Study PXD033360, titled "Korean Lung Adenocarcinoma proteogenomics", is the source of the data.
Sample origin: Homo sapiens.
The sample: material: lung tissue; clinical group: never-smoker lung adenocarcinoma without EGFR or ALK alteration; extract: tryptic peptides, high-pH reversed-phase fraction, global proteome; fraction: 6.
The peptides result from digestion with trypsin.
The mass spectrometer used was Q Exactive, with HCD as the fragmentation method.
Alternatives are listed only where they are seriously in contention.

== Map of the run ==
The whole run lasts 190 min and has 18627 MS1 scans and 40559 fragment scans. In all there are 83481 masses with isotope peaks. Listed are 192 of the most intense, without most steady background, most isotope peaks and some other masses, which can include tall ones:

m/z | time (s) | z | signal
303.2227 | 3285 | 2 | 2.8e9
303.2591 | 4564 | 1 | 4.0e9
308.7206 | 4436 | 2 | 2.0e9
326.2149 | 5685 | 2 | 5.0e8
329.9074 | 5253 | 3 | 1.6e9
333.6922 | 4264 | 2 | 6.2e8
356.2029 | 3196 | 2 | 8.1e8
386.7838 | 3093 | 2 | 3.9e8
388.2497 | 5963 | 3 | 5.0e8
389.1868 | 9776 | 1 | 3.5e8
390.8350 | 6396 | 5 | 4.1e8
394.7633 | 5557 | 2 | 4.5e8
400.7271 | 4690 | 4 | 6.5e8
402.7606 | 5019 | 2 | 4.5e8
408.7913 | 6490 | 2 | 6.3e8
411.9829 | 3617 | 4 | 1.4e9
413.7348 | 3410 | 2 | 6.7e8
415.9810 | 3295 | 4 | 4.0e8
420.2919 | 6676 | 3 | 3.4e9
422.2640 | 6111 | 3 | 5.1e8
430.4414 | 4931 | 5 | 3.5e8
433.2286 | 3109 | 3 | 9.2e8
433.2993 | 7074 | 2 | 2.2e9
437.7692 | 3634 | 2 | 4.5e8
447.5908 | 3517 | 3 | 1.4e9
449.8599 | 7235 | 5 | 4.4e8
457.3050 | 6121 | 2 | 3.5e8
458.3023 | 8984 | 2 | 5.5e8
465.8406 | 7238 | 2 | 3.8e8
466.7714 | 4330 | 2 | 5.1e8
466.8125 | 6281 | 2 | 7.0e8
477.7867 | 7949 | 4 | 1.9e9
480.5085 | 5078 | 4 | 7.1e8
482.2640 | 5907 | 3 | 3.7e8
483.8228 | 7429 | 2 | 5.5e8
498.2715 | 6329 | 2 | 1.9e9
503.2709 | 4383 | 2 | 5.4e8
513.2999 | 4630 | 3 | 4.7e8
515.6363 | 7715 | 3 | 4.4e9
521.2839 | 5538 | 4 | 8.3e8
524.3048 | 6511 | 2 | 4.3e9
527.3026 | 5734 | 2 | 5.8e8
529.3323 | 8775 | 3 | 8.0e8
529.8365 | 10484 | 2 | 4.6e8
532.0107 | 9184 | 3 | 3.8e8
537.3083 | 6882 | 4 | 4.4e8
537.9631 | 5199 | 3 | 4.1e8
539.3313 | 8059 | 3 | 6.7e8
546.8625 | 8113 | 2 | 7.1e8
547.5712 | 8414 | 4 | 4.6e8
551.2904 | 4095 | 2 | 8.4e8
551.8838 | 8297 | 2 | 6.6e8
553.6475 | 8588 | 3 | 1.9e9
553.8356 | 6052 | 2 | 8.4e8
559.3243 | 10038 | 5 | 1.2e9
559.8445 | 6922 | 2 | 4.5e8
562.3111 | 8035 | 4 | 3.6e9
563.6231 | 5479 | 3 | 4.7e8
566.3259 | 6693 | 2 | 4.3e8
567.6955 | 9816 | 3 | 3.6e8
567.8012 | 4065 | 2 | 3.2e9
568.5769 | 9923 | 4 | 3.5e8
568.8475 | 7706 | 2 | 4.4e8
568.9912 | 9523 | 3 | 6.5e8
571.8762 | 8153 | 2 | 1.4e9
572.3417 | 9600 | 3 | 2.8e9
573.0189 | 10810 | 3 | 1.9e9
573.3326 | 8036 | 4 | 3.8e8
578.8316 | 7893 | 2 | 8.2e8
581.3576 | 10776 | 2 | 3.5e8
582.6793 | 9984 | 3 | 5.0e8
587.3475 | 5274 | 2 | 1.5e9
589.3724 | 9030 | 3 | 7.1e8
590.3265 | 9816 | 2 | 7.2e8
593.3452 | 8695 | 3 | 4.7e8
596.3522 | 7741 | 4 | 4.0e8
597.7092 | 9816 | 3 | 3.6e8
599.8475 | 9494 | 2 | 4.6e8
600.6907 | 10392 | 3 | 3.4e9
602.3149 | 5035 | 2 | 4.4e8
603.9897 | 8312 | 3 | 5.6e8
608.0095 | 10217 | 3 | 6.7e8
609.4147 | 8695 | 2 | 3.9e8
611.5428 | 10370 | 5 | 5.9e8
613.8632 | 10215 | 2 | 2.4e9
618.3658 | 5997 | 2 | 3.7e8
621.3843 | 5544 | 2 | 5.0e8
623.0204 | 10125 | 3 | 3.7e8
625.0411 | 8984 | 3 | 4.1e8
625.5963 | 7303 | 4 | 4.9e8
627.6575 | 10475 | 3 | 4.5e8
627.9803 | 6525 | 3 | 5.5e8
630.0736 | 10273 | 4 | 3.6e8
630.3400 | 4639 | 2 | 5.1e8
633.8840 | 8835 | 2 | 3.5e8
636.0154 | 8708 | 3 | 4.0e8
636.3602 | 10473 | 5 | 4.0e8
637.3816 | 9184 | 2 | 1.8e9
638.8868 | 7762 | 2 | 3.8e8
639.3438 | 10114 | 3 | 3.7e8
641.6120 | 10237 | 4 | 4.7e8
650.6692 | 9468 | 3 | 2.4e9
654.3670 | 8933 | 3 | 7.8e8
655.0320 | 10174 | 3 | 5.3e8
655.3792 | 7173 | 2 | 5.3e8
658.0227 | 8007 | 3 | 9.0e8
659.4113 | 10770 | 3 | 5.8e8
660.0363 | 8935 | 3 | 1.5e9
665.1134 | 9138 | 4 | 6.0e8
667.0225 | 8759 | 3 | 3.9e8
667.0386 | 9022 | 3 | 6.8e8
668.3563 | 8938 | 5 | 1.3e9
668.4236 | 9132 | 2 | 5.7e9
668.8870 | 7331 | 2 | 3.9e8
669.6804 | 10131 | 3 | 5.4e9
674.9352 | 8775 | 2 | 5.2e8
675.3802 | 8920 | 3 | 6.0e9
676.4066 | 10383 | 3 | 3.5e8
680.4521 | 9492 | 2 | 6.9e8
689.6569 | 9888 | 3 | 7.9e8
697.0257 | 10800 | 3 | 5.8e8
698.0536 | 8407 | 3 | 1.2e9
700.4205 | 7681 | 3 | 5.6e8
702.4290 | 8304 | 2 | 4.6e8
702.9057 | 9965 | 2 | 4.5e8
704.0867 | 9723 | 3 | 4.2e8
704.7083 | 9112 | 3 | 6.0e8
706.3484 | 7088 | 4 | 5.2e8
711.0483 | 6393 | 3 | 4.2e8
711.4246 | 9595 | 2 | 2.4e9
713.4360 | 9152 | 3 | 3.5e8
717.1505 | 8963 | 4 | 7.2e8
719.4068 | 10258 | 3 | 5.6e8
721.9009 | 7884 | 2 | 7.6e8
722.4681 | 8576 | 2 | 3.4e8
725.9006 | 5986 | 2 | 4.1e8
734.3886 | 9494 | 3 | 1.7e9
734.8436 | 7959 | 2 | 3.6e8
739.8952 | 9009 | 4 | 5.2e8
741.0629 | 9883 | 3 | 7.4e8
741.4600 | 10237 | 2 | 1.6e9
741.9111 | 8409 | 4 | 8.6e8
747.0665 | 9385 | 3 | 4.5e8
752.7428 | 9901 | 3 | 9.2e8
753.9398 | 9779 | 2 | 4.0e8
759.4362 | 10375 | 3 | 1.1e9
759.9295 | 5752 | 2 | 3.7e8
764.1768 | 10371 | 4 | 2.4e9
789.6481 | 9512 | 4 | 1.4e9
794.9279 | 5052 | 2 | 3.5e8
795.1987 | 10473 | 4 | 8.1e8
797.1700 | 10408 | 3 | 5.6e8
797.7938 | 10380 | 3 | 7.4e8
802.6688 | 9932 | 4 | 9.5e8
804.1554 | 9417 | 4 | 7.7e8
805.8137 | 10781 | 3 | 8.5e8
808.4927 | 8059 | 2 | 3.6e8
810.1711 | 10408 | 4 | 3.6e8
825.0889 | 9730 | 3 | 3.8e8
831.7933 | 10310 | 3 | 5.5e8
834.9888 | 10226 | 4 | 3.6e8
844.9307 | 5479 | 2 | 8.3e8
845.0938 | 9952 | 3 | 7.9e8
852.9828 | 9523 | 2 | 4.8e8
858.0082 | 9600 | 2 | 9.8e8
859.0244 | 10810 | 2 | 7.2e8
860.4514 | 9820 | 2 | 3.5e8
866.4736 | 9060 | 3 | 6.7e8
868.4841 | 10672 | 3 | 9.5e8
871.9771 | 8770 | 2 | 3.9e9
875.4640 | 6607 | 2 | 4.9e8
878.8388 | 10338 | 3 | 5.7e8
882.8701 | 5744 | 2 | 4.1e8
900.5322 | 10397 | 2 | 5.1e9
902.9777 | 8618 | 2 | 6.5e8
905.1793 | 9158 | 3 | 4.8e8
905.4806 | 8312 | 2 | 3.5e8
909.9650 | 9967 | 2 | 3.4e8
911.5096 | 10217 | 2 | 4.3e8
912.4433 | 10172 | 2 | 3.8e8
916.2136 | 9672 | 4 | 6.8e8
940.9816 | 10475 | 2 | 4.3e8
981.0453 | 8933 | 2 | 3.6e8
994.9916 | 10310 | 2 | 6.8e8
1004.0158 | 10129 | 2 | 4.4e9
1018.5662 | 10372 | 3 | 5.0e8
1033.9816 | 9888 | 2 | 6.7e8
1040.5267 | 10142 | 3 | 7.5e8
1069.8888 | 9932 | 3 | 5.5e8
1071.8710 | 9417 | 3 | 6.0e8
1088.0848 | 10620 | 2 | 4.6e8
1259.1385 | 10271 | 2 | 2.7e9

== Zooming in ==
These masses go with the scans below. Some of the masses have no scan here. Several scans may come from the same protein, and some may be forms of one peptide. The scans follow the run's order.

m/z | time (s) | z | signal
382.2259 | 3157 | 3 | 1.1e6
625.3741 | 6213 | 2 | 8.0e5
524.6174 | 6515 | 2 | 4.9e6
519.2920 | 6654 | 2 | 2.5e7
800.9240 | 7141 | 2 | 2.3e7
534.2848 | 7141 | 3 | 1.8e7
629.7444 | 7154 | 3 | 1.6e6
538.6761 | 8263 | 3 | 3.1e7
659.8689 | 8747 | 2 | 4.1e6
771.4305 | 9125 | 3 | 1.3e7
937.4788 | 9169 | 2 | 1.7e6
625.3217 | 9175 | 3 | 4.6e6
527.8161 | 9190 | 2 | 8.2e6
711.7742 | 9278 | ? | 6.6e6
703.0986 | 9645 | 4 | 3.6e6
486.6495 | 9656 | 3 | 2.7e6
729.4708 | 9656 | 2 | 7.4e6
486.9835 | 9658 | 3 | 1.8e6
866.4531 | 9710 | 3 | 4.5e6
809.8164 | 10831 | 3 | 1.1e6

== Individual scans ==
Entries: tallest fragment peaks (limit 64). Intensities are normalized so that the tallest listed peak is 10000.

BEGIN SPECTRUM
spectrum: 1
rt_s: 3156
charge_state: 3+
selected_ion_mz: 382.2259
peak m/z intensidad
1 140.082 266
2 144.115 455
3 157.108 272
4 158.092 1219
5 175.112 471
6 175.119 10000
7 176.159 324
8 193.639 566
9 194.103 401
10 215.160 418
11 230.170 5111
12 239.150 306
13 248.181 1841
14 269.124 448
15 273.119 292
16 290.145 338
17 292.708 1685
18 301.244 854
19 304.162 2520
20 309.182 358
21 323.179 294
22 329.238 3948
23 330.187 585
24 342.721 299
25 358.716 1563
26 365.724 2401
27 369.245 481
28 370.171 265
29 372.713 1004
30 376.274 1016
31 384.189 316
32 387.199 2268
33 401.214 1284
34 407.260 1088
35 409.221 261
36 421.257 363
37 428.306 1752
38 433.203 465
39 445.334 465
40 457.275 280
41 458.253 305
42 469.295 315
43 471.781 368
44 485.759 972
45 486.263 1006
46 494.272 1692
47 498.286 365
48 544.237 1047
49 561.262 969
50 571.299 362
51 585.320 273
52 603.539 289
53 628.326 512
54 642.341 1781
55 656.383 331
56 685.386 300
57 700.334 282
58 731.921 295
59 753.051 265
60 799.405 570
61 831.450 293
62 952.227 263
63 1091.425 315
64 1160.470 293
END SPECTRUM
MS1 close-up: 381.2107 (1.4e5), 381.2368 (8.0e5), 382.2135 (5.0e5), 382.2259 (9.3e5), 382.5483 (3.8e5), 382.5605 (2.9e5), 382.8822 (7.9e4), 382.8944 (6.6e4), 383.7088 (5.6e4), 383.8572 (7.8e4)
Interpretation: (tmt)-VVRQEER (almost certain, 99%)
Protein: Polypeptide N-acetylgalactosaminyltransferase 6 (GALNT6, Q8NCL4) (or a close relative)
What each peak is: 175.119 is y1; 230.170 is tag ion; 329.238 is b1; 304.162 is y2; 428.306 is b2; 292.708 is b3^2; 158.092 is y1-17; 544.237 is y4-17; 561.262 is y4; 301.244 is a1; 799.405 is y6-17; 433.203 is y3; 421.257 is b5^2; 700.334 is y5-17; 157.108 is y1-18

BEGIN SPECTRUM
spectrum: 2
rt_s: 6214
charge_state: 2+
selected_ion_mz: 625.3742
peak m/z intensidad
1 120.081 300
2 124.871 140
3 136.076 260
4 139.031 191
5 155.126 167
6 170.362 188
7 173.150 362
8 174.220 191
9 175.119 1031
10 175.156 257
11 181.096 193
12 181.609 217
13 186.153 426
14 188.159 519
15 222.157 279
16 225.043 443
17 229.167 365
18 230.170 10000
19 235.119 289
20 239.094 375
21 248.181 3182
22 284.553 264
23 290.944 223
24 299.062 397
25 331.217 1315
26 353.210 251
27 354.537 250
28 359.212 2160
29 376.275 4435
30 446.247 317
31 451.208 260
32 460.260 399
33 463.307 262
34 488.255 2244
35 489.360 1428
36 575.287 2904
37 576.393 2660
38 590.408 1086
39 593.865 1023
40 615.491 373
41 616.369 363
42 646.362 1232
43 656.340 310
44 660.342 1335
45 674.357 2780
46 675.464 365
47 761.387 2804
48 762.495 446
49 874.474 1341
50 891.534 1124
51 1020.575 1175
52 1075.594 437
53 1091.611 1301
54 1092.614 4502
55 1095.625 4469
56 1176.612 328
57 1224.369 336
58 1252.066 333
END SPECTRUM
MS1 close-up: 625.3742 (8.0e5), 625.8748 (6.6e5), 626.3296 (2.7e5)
Interpretation: (tmt)-EESVSLK(tmt) (almost certain, 99%)
Protein: Cyclin-dependent kinase 13 (CDK13, Q14004)
What each peak is: 230.170 is tag ion; 376.275 is y1; 575.287 is b3; 761.387 is b5; 674.357 is b4; 576.393 is y3; 488.255 is b2; 359.212 is b1; 489.360 is y2; 874.474 is b6; 331.217 is a1; 646.362 is a4; 891.534 is y6; 762.495 is y5; 460.260 is a2; 675.464 is y4; 616.369 is p-18^2; 656.340 is b4-18

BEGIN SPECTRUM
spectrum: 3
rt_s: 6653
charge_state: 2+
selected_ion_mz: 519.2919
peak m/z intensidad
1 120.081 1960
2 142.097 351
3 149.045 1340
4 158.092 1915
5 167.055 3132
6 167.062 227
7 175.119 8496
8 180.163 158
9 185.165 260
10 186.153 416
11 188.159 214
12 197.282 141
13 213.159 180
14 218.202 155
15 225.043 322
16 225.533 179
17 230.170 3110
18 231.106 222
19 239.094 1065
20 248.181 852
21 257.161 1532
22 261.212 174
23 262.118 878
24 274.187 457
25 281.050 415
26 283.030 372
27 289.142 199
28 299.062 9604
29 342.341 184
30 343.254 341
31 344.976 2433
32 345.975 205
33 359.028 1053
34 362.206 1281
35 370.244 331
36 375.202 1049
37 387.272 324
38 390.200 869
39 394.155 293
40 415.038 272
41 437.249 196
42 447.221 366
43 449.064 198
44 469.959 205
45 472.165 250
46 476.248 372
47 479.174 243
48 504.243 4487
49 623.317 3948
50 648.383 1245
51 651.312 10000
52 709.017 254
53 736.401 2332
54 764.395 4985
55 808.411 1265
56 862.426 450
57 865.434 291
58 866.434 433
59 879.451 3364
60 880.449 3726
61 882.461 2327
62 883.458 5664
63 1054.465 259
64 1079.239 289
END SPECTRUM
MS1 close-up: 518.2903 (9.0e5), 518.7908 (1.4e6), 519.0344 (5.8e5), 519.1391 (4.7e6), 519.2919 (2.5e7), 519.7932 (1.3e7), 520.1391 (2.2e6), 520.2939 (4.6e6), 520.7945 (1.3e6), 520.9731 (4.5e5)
Interpretation: (tmt)-C(cam)GGFLVR (almost certain, 99%)
Protein: Cathepsin G (CTSG, P08311)
What each peak is: 651.312 is b4; 175.119 is y1; 764.395 is b5; 504.243 is b3; 623.317 is a4; 230.170 is tag ion; 736.401 is a5; 120.081 is imm(F); 158.092 is y1-17; 257.161 is y2-17; 362.206 is a1; 648.383 is y6; 375.202 is int. GGFL; 262.118 is int. GGF; 390.200 is b1; 274.187 is y2; 476.248 is a3; 447.221 is b2; 370.244 is y3-17; 387.272 is y3; 185.165 is int. LV-28; 213.159 is int. LV

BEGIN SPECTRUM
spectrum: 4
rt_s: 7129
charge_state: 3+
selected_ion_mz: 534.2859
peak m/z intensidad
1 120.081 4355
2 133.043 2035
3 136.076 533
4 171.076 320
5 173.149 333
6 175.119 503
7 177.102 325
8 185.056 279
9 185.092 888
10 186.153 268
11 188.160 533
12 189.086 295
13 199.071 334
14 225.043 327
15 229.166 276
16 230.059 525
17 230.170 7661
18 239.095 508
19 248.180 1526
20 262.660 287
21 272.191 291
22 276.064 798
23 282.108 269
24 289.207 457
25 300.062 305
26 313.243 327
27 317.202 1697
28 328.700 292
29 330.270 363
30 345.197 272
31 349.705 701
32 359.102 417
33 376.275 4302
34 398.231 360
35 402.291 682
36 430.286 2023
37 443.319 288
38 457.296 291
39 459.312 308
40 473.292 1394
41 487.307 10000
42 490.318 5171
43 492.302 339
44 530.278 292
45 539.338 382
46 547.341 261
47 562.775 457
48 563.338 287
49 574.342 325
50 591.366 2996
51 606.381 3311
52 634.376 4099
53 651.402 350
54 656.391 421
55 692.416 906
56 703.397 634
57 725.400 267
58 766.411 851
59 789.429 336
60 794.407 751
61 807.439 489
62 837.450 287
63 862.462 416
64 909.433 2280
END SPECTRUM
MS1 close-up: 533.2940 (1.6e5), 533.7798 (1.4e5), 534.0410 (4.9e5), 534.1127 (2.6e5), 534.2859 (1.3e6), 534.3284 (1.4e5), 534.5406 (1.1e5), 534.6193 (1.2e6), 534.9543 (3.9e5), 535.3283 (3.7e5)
Interpretation: (tmt)-SLGFC(cam)DTTNK(tmt) (almost certain, 99%)
Protein: Complement C1q subcomponent subunit A (C1QA, P02745)
What each peak is: 487.307 is b3; 230.170 is tag ion; 490.318 is y2; 120.081 is imm(F); 376.275 is y1; 634.376 is b4; 606.381 is a4; 591.366 is y3; 909.433 is b6; 133.043 is imm(C(cam)); 430.286 is b2; 317.202 is b1; 473.292 is y2-17; 692.416 is y4; 766.411 is a5; 276.064 is int. C(cam)D; 794.407 is b5; 402.291 is a2; 807.439 is y5; 289.207 is a1; 789.429 is y5-18; 574.342 is y3-17; 459.312 is a3

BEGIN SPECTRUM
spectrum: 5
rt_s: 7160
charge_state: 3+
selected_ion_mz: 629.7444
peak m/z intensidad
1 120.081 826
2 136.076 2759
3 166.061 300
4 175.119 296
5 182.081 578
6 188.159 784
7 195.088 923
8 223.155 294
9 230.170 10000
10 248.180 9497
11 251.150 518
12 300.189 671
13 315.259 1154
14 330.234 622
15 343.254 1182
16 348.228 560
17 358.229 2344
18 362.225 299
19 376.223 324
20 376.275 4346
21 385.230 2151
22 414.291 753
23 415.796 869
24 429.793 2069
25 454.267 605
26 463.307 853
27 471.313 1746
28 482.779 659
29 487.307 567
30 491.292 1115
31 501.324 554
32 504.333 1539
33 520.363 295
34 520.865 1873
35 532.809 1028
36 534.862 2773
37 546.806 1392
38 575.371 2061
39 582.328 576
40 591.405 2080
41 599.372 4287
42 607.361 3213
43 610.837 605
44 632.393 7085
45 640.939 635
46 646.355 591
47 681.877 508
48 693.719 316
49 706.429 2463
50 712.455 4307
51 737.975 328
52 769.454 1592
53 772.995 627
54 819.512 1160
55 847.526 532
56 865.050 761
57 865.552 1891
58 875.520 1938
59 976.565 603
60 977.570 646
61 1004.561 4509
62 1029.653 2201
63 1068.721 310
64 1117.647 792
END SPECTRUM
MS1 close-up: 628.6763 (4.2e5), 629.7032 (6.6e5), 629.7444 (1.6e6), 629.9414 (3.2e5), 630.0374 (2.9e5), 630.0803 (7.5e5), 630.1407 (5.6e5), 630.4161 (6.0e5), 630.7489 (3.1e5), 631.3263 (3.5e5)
Interpretation: (tmt)-IASK(tmt)PIIVGSSK(tmt) (almost certain, 99%)
Protein: Phosphatidylinositol-3,5-bisphosphate 3-phosphatase MTMR6 (MTMR6, Q9Y217)
What each peak is: 230.170 is tag ion; 376.275 is y1; 607.361 is y4; 534.862 is b6^2; 706.429 is y5; 1029.653 is y8; 591.405 is b7^2; 429.793 is b4^2; 343.254 is b1; 819.512 is y6; 315.259 is a1; 463.307 is y2; 414.291 is b2; 640.939 is b8^2; 772.995 is y11^2; 501.324 is b3; 1068.721 is b6; 223.155 is y2-18^2

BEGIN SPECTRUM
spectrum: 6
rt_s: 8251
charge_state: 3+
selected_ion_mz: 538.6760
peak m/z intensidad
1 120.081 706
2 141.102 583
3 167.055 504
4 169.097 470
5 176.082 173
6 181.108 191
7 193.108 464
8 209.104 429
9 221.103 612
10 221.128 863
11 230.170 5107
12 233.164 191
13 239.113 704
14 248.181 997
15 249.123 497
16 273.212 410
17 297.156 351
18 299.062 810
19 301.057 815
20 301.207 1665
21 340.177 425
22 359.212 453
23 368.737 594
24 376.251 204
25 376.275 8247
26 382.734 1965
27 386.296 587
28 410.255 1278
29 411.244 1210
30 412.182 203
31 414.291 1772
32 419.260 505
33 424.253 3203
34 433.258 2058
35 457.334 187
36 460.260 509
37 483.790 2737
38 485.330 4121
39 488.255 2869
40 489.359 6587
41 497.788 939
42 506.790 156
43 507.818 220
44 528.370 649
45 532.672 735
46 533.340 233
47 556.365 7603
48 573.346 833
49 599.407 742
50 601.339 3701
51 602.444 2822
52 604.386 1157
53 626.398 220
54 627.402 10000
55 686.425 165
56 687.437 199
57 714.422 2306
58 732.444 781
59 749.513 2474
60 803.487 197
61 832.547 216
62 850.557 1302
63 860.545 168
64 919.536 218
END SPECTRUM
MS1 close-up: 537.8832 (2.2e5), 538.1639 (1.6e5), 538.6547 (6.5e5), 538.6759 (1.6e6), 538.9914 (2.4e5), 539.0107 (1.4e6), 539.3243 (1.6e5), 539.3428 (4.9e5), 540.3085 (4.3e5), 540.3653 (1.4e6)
Interpretation: (tmt)-AIAAAHTFLLK(tmt) (almost certain, 99%)
Protein: Cartilage-associated protein (CRTAP, O75718)
What each peak is: 627.402 is b5; 376.275 is y1; 556.365 is b4; 489.359 is y2; 230.170 is tag ion; 485.330 is b3; 424.253 is b7-18^2; 602.444 is y3; 749.513 is y4; 433.258 is b7^2; 382.734 is b6^2; 414.291 is b2; 301.207 is b1; 850.557 is y5; 497.788 is b8-18^2; 221.128 is int. TF-28; 599.407 is a5; 532.672 is p-18^3; 120.081 is imm(F); 239.113 is int. HT; 528.370 is a4; 221.103 is int. HT-18; 386.296 is a2; 249.123 is int. TF; 209.104 is int. AH; 273.212 is a1; 832.547 is y5-18; 181.108 is int. AH-28; 457.334 is a3; 506.790 is b8^2
Likely interfering peptide: (tmt)-EELLPAQDIK(tmt) [z=3] - 488.255 is b2; 601.339 is b3; 604.386 is y3; 714.422 is b4; 732.444 is y4; 803.487 is y5

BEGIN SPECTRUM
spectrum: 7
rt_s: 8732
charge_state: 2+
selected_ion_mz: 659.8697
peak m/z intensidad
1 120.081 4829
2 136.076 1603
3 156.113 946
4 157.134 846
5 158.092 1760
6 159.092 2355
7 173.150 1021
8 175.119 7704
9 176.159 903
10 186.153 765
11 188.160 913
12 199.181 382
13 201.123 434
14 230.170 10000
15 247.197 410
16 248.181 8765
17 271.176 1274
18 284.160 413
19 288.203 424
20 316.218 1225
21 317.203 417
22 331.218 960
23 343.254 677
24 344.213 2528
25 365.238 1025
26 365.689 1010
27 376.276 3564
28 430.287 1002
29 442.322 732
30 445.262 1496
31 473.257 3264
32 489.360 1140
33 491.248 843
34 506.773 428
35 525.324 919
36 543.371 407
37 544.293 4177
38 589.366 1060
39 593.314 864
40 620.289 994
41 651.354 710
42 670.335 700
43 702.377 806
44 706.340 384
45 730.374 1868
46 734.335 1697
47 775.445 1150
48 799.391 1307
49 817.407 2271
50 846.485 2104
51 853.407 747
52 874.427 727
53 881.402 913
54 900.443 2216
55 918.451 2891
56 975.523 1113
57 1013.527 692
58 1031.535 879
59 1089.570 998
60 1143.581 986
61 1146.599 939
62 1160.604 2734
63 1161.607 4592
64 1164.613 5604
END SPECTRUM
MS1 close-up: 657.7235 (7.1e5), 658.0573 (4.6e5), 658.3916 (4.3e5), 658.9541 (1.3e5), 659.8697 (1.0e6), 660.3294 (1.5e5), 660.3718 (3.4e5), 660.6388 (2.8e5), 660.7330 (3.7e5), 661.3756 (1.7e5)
Interpretation: (tmt)-NEAWSTLLR (almost certain, 99%)
Protein: Polypeptide N-acetylgalactosaminyltransferase 6 (GALNT6, Q8NCL4) (or a close relative)
What each peak is: 230.170 is tag ion; 175.119 is y1; 544.293 is b3; 473.257 is b2; 918.451 is b6; 344.213 is b1; 159.092 is imm(W); 817.407 is b5; 900.443 is b6-18; 846.485 is y7; 730.374 is b4; 158.092 is y1-17; 445.262 is a2; 799.391 is b5-18; 271.176 is y2-17; 316.218 is a1; 775.445 is y6; 975.523 is y8; 589.366 is y5; 1031.535 is b7; 702.377 is a4; 651.354 is p-17^2; 1013.527 is b7-18; 288.203 is y2

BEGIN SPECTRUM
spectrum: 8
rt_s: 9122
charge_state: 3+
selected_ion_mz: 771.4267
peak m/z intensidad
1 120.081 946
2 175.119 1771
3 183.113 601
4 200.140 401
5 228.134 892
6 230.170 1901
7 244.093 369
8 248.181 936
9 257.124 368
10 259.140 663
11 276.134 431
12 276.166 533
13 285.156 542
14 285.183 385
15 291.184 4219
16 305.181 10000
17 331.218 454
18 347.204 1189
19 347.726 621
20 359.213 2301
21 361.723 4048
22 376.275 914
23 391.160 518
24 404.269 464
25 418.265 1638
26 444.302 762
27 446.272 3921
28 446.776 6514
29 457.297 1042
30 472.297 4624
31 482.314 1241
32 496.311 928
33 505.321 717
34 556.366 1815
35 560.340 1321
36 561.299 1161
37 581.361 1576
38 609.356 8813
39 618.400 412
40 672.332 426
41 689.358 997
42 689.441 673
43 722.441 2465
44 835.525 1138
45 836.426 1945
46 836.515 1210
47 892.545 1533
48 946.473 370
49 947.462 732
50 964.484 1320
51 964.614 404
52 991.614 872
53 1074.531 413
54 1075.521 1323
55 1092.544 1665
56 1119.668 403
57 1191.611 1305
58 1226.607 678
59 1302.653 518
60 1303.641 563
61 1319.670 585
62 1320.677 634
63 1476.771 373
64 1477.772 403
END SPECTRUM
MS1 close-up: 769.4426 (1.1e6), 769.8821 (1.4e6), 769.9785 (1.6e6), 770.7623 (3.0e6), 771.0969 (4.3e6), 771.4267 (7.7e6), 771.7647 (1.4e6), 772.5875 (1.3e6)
Interpretation: (tmt)-NLVPEEADEHLFALEK(tmt) (more likely than not, 65%)
Protein: Glutathione-specific gamma-glutamylcyclotransferase 2 (CHAC2, Q8WUX2), if the peptide is right
What each peak is: 230.170 is tag ion; 556.366 is b3; 836.515 is y5; 457.297 is b2; 120.081 is imm(F); 376.275 is y1; 505.321 is y2; 1226.607 is b9; 689.441 is y4; 618.400 is y3; 1477.772 is b11 13C; 1476.771 is b11

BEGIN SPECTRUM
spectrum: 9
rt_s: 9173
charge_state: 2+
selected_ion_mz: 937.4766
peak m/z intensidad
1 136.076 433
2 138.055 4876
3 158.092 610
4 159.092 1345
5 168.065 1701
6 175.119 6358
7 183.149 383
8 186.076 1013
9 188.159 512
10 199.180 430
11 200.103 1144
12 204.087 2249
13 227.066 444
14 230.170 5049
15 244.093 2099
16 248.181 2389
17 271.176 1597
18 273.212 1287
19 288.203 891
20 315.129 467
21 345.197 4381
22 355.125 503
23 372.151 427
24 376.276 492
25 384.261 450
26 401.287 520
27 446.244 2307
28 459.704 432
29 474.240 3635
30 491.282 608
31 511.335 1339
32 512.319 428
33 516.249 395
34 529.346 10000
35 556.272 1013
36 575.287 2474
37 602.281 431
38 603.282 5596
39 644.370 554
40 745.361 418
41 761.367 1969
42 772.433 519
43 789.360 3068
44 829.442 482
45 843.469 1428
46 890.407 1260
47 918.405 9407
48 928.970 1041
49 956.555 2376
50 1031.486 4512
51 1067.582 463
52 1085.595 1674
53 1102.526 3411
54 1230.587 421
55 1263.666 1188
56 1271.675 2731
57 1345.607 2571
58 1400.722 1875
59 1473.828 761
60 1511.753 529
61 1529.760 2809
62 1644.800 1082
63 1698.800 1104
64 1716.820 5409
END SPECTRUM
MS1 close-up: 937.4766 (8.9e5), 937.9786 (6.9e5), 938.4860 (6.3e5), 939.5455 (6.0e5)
Interpretation: (tmt)-DEEWELAQDQLIR (almost certain, 99%)
Protein: Polypeptide N-acetylgalactosaminyltransferase 6 (GALNT6, Q8NCL4)
What each peak is: 529.346 is y4; 918.405 is b5; 175.119 is y1; 603.282 is b3; 230.170 is tag ion; 1031.486 is b6; 345.197 is b1; 474.240 is b2; 1102.526 is b7; 789.360 is b4; 1529.760 is y12; 1271.675 is y10; 1345.607 is b9; 575.287 is a3; 956.555 is y8; 446.244 is a2; 244.093 is int. QD; 761.367 is a4; 1400.722 is y11; 1085.595 is y9; 271.176 is y2-17; 843.469 is y7; 159.092 is imm(W); 511.335 is y4-18; 890.407 is a5; 200.103 is int. AQ; 928.970 is p-17^2; 288.203 is y2; 158.092 is y1-17; 644.370 is y5; 1511.753 is y12-18; 401.287 is y3; 772.433 is y6; 315.129 is int. AQD; 1067.582 is y9-18; 384.261 is y3-17; 512.319 is y4-17; 372.151 is int. QDQ; 1230.587 is b8

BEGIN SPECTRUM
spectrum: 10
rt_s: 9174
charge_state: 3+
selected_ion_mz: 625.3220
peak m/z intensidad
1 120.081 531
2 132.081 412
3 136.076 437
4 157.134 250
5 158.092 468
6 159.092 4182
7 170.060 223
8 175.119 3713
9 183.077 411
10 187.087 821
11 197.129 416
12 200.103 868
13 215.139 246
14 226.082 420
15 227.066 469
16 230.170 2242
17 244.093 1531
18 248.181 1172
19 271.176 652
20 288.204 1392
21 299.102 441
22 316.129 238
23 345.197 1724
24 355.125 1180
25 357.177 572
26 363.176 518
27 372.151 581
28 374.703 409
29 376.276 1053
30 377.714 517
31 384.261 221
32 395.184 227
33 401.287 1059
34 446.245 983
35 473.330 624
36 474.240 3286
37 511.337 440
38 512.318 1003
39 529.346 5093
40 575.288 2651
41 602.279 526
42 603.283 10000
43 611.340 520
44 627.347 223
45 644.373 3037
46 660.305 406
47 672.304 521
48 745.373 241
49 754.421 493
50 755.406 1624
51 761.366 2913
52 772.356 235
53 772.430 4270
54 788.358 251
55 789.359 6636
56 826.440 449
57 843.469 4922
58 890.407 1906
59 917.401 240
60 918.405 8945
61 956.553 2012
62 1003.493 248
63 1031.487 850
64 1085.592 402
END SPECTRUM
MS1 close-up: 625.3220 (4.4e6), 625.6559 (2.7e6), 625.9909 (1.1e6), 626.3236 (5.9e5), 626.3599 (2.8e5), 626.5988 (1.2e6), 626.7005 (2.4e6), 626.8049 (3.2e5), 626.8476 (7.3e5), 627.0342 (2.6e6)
Same neutral mass as scan 9, at another charge and at about the same time. Recurring here: that scan's y2, y3, y4, y5, y6, y7, y8 and y9.
Interpretation: (tmt)-DEEWELAQDQLIR (almost certain, 99%)
Protein: Polypeptide N-acetylgalactosaminyltransferase 6 (GALNT6, Q8NCL4)
What each peak is: 603.283 is b3; 918.405 is b5; 789.359 is b4; 529.346 is y4; 843.469 is y7; 772.430 is y6; 159.092 is imm(W); 175.119 is y1; 474.240 is b2; 644.373 is y5; 761.366 is a4; 575.288 is a3; 230.170 is tag ion; 956.553 is y8; 890.407 is a5; 345.197 is b1; 755.406 is y6-17; 244.093 is int. QD; 288.204 is y2; 401.287 is y3; 512.318 is y4-17; 446.245 is a2; 200.103 is int. AQ; 1031.487 is b6; 271.176 is y2-17; 372.151 is int. QDQ; 357.177 is int. DQL; 377.714 is y6-18^2; 754.421 is y6-18; 158.092 is y1-17; 826.440 is y7-17; 511.337 is y4-18; 1085.592 is y9; 1003.493 is a6; 316.129 is int. EW; 627.347 is y5-17; 384.261 is y3-17

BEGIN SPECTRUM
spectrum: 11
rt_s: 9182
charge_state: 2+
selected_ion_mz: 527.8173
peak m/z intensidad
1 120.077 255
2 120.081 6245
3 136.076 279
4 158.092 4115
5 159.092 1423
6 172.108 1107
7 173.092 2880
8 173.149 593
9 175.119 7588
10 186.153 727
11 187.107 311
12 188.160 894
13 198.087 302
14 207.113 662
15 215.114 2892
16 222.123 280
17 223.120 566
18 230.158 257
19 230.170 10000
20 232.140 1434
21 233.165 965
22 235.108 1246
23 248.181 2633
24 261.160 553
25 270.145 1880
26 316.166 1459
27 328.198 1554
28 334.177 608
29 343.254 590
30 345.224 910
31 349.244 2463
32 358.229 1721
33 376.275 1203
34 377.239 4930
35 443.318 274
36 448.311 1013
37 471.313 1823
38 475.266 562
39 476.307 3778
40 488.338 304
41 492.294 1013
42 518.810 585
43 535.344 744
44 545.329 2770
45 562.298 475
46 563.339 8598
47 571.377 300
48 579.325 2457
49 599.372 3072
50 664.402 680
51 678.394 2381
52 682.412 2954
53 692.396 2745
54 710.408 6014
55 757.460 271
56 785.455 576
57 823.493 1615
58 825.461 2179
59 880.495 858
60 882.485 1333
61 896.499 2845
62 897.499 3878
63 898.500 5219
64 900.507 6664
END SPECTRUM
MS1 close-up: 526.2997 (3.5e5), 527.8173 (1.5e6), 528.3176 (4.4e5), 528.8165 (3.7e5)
Interpretation: (tmt)-FVSFLGR (almost certain, 99%)
Protein: Importin subunit alpha-1 (KPNA2, P52292)
What each peak is: 230.170 is tag ion; 563.339 is b3; 175.119 is y1; 120.081 is imm(F); 710.408 is b4; 377.239 is b1; 158.092 is y1-17; 476.307 is b2; 682.412 is a4; 215.114 is y2-17; 545.329 is b3-18; 692.396 is b4-18; 349.244 is a1; 579.325 is y5; 678.394 is y6; 823.493 is b5; 328.198 is y3-17; 316.166 is int. VSF-18; 232.140 is y2; 235.108 is int. SF; 448.311 is a2; 492.294 is y4; 233.165 is int. FL-28; 345.224 is y3; 535.344 is a3; 207.113 is int. SF-28; 334.177 is int. VSF; 518.810 is p-18^2; 475.266 is y4-17; 261.160 is int. FL; 562.298 is y5-17; 187.107 is int. VS

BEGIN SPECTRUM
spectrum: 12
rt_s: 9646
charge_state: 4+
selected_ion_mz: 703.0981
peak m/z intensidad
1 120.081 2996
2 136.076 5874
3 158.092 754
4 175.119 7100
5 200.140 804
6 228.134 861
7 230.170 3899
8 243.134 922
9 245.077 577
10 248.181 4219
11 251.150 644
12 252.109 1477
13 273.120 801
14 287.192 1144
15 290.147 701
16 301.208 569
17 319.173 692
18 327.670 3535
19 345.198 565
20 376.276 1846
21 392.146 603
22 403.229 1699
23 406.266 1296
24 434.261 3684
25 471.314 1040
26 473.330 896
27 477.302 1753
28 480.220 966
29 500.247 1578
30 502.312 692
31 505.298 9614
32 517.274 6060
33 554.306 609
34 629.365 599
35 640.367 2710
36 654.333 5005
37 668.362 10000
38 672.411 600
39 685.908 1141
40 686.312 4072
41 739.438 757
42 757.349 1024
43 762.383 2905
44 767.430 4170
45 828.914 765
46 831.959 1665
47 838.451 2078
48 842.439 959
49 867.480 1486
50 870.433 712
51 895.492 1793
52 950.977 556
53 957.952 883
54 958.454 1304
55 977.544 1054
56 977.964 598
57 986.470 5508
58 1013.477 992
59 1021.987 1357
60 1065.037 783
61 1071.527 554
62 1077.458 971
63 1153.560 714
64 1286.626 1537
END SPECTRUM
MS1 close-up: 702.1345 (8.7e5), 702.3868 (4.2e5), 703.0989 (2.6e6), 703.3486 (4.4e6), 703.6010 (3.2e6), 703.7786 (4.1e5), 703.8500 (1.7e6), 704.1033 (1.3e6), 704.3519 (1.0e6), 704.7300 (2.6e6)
Interpretation: (tmt)-GFAYVQFEDVRDAEDALHNLDR (almost certain, 99%)
Protein: Serine/arginine-rich splicing factor 10 (SRSF10, O75494)
What each peak is: 668.362 is b4; 505.298 is b3; 175.119 is y1; 517.274 is y4; 136.076 is imm(Y); 986.470 is b15^2; 654.333 is y5; 767.430 is b5; 230.170 is tag ion; 434.261 is b2; 327.670 is y5^2; 120.081 is imm(F); 762.383 is y13^2; 640.367 is a4; 838.451 is y7; 895.492 is b6; 477.302 is a3; 403.229 is y3; 500.247 is y4-17; 1286.626 is b9; 252.109 is int. HN; 1021.987 is b16^2; 958.454 is y16^2 13C; 406.266 is a2; 287.192 is b1; 1013.477 is b16-17^2; 480.220 is int. HNLD; 957.952 is y16^2; 228.134 is int. VQ; 200.140 is int. VQ-28; 273.120 is y2-17; 828.914 is b12^2; 739.438 is a5; 158.092 is y1-17; 1153.560 is y10; 290.147 is y2; 251.150 is int. LH; 392.146 is int. FED; 977.964 is b15-17^2; 245.077 is int. ED

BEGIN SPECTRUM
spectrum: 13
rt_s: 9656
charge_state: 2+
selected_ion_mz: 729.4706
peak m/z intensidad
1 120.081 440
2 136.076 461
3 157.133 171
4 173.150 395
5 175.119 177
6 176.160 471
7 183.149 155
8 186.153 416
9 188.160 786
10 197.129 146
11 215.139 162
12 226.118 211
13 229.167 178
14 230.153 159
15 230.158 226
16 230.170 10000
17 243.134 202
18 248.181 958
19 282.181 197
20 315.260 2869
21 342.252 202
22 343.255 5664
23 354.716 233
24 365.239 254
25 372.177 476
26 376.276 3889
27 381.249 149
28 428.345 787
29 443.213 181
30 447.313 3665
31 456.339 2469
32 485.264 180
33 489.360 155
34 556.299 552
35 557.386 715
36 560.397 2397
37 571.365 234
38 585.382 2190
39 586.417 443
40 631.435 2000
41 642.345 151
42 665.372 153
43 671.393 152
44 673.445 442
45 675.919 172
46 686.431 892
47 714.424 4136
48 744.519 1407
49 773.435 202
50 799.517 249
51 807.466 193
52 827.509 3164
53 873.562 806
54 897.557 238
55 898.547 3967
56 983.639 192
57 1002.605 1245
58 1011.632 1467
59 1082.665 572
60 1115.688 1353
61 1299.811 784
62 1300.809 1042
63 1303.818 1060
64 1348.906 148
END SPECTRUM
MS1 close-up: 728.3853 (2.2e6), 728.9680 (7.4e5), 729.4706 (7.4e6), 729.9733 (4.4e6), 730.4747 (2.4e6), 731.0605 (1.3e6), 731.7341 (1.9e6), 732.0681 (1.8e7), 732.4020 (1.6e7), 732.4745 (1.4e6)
Interpretation: (tmt)-LIEELAIAK(tmt) (almost certain, 99%)
Protein: RUN and FYVE domain-containing protein 2 (RUFY2, Q8WXA3)
What each peak is: 230.170 is tag ion; 343.255 is b1; 714.424 is b4; 898.547 is b6; 376.276 is y1; 447.313 is y2; 827.509 is b5; 315.260 is a1; 456.339 is b2; 560.397 is y3; 585.382 is b3; 631.435 is y4; 1011.632 is b7; 744.519 is y5; 1115.688 is y8; 1002.605 is y7; 686.431 is a4; 873.562 is y6; 428.345 is a2; 557.386 is a3; 1082.665 is b8; 372.177 is int. IEE; 799.517 is a5; 243.134 is int. IE; 983.639 is a7; 443.213 is int. EELA; 485.264 is int. IEEL; 215.139 is int. IE-28

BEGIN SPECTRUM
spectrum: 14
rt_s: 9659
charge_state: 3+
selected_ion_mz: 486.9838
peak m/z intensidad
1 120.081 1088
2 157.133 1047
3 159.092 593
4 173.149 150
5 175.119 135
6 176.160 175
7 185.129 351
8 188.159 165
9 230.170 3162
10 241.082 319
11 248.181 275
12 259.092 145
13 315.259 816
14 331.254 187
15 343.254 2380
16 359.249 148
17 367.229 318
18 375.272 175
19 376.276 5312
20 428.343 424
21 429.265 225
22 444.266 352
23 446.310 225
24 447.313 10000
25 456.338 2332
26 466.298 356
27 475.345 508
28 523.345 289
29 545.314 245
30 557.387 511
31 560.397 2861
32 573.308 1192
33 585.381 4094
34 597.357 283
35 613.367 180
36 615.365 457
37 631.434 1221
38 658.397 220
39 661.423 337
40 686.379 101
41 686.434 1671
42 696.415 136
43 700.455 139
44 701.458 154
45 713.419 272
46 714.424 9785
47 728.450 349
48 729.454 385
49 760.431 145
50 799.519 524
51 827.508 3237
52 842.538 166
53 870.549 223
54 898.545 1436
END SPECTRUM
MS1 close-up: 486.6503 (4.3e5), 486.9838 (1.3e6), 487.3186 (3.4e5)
Interpretation: (tmt)-LIEELAIAK(tmt) as its M+1 isotope (almost certain, 99%)
Protein: RUN and FYVE domain-containing protein 2 (RUFY2, Q8WXA3)
What each peak is: 447.313 is y2; 714.424 is b4; 376.276 is y1; 585.381 is b3; 827.508 is b5; 230.170 is tag ion; 560.397 is y3; 343.254 is b1; 456.338 is b2; 686.434 is a4; 898.545 is b6; 631.434 is y4; 157.133 is int. LA-28; 315.259 is a1; 557.387 is a3; 428.343 is a2; 185.129 is int. LA; 241.082 is int. EE-18; 870.549 is a6; 359.249 is y1-17; 259.092 is int. EE; 696.415 is b4-18

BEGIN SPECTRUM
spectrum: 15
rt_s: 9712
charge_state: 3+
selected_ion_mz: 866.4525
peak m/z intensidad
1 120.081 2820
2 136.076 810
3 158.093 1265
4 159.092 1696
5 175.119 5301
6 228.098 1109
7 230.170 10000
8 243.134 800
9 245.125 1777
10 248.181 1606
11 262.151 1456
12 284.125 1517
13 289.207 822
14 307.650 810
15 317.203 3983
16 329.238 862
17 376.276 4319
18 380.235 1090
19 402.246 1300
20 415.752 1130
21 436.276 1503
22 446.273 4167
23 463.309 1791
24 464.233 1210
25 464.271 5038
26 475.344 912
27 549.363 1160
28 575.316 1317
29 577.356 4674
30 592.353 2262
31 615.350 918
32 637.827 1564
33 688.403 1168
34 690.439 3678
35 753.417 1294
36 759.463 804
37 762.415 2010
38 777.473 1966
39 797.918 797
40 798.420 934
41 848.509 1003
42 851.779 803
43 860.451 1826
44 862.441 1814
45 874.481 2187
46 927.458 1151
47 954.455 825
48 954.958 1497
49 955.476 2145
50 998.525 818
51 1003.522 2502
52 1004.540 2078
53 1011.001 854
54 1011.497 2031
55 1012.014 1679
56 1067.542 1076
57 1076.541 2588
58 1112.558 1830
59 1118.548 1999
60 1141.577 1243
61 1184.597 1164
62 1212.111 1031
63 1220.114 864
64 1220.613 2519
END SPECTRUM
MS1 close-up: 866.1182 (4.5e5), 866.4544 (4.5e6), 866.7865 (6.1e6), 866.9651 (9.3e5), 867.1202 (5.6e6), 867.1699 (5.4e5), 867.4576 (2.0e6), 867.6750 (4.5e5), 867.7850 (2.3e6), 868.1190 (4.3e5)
Interpretation: (tmt)-SFILSASSATERDEWLEAISR (almost certain, 99%)
Protein: FYVE, RhoGEF and PH domain-containing protein 6 (FGD6, Q6ZV73)
What each peak is: 230.170 is tag ion; 175.119 is y1; 464.271 is b2; 577.356 is b3; 446.273 is y4; 317.203 is b1; 690.439 is b4; 120.081 is imm(F); 1076.541 is b17^2; 1003.522 is y8; 874.481 is y7; 955.476 is b15^2; 1011.497 is y18^2 13C; 1118.548 is y9; 777.473 is b5; 860.451 is p-18^3; 862.441 is b14^2; 245.125 is y2-17; 159.092 is imm(W); 1012.014 is b16^2; 637.827 is y10^2; 436.276 is a2; 954.958 is y17^2 13C; 262.151 is y2; 575.316 is y5; 158.093 is y1-17; 688.403 is y6; 549.363 is a3; 1067.542 is y19^2; 1212.111 is b20^2; 848.509 is b6; 798.420 is b13^2 13C; 1011.001 is y18^2; 954.455 is y17^2; 289.207 is a1; 759.463 is b5-18; 243.134 is int. LE; 797.918 is b13^2

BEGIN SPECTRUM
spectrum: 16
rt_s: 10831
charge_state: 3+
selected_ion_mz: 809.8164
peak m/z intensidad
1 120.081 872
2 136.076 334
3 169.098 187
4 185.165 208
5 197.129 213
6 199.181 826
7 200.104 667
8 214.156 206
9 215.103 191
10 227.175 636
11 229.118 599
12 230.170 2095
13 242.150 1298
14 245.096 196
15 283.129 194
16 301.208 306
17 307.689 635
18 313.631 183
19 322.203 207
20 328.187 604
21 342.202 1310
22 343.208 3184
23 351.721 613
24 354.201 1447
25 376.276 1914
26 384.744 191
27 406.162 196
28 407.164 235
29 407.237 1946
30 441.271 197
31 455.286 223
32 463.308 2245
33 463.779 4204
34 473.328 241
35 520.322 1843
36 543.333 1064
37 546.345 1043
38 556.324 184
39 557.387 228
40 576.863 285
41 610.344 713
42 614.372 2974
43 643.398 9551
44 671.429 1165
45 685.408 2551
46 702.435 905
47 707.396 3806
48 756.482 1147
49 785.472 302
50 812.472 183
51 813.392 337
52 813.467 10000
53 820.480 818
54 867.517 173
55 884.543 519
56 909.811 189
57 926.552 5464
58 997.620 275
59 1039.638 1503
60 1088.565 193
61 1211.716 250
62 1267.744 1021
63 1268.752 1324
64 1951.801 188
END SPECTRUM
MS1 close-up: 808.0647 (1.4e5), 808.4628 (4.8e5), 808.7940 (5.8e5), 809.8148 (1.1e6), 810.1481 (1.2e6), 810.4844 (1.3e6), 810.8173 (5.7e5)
Interpretation: (tmt)-ALEAAQIIIDVLQLPM(ox)SK(tmt) (almost certain, 99%)
Protein: Pseudouridine-5'-phosphatase (PUDP, Q08623)
What each peak is: 813.467 is b6; 643.398 is y4-64; 926.552 is b7; 707.396 is y4; 614.372 is b4; 685.408 is b5; 463.308 is y2; 230.170 is tag ion; 376.276 is y1; 1039.638 is b8; 354.201 is y4^2; 1268.752 is b10 13C; 342.202 is int. IID; 242.150 is int. QI; 756.482 is y5-64; 543.333 is b3; 546.345 is y3-64; 1267.744 is b10; 199.181 is int. II-28; 820.480 is y5; 610.344 is y3; 200.104 is int. AQ; 227.175 is int. II; 328.187 is int. IDV; 229.118 is int. ID; 884.543 is y6-64; 301.208 is b1; 785.472 is a6; 997.620 is y7-64; 1211.716 is y9-64; 455.286 is int. IIID; 322.203 is y4-64^2; 214.156 is int. QI-28; 441.271 is int. IIDV; 245.096 is int. PM(ox); 215.103 is int. DV

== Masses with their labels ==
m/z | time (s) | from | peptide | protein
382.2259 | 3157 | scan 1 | (tmt)-VVRQEER | GALNT6 (or a close relative)
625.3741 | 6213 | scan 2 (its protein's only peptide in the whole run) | (tmt)-EESVSLK(tmt) | CDK13 (rests on one peptide)
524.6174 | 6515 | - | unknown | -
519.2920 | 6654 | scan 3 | (tmt)-C(cam)GGFLVR | CTSG
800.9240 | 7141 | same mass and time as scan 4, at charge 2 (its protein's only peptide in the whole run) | (tmt)-SLGFC(cam)DTTNK(tmt) | C1QA (rests on one peptide)
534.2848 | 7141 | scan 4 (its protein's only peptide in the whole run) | (tmt)-SLGFC(cam)DTTNK(tmt) | C1QA (rests on one peptide)
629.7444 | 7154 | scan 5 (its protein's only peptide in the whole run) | (tmt)-IASK(tmt)PIIVGSSK(tmt) | MTMR6 (rests on one peptide)
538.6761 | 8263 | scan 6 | (tmt)-AIAAAHTFLLK(tmt) | CRTAP
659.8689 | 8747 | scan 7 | (tmt)-NEAWSTLLR | GALNT6 (or a close relative)
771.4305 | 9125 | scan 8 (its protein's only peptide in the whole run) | (tmt)-NLVPEEADEHLFALEK(tmt) (uncertain) | CHAC2, if the peptide is right (rests on one peptide)
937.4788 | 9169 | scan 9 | (tmt)-DEEWELAQDQLIR | GALNT6
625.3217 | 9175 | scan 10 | (tmt)-DEEWELAQDQLIR | GALNT6
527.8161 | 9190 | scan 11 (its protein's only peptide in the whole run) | (tmt)-FVSFLGR | KPNA2 (rests on one peptide)
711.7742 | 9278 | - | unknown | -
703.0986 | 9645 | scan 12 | (tmt)-GFAYVQFEDVRDAEDALHNLDR | SRSF10
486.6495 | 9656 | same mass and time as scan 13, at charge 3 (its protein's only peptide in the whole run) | (tmt)-LIEELAIAK(tmt) | RUFY2 (rests on one peptide)
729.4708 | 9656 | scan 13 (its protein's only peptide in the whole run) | (tmt)-LIEELAIAK(tmt) | RUFY2 (rests on one peptide)
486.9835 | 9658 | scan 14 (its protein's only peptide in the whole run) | (tmt)-LIEELAIAK(tmt) as its M+1 isotope | RUFY2 (rests on one peptide)
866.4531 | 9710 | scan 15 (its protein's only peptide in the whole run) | (tmt)-SFILSASSATERDEWLEAISR | FGD6 (rests on one peptide)
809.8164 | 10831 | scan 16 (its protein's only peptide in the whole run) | (tmt)-ALEAAQIIIDVLQLPM(ox)SK(tmt) | PUDP (rests on one peptide)

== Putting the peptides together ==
- Scans 1, 7, 9 and 10: 3 peptides of Polypeptide N-acetylgalactosaminyltransferase 6 (GALNT6, Q8NCL4). These scans cover residues 187-195, 240-246 and 578-590 of its 622 residues. 2 of the peptides could also come from a close relative.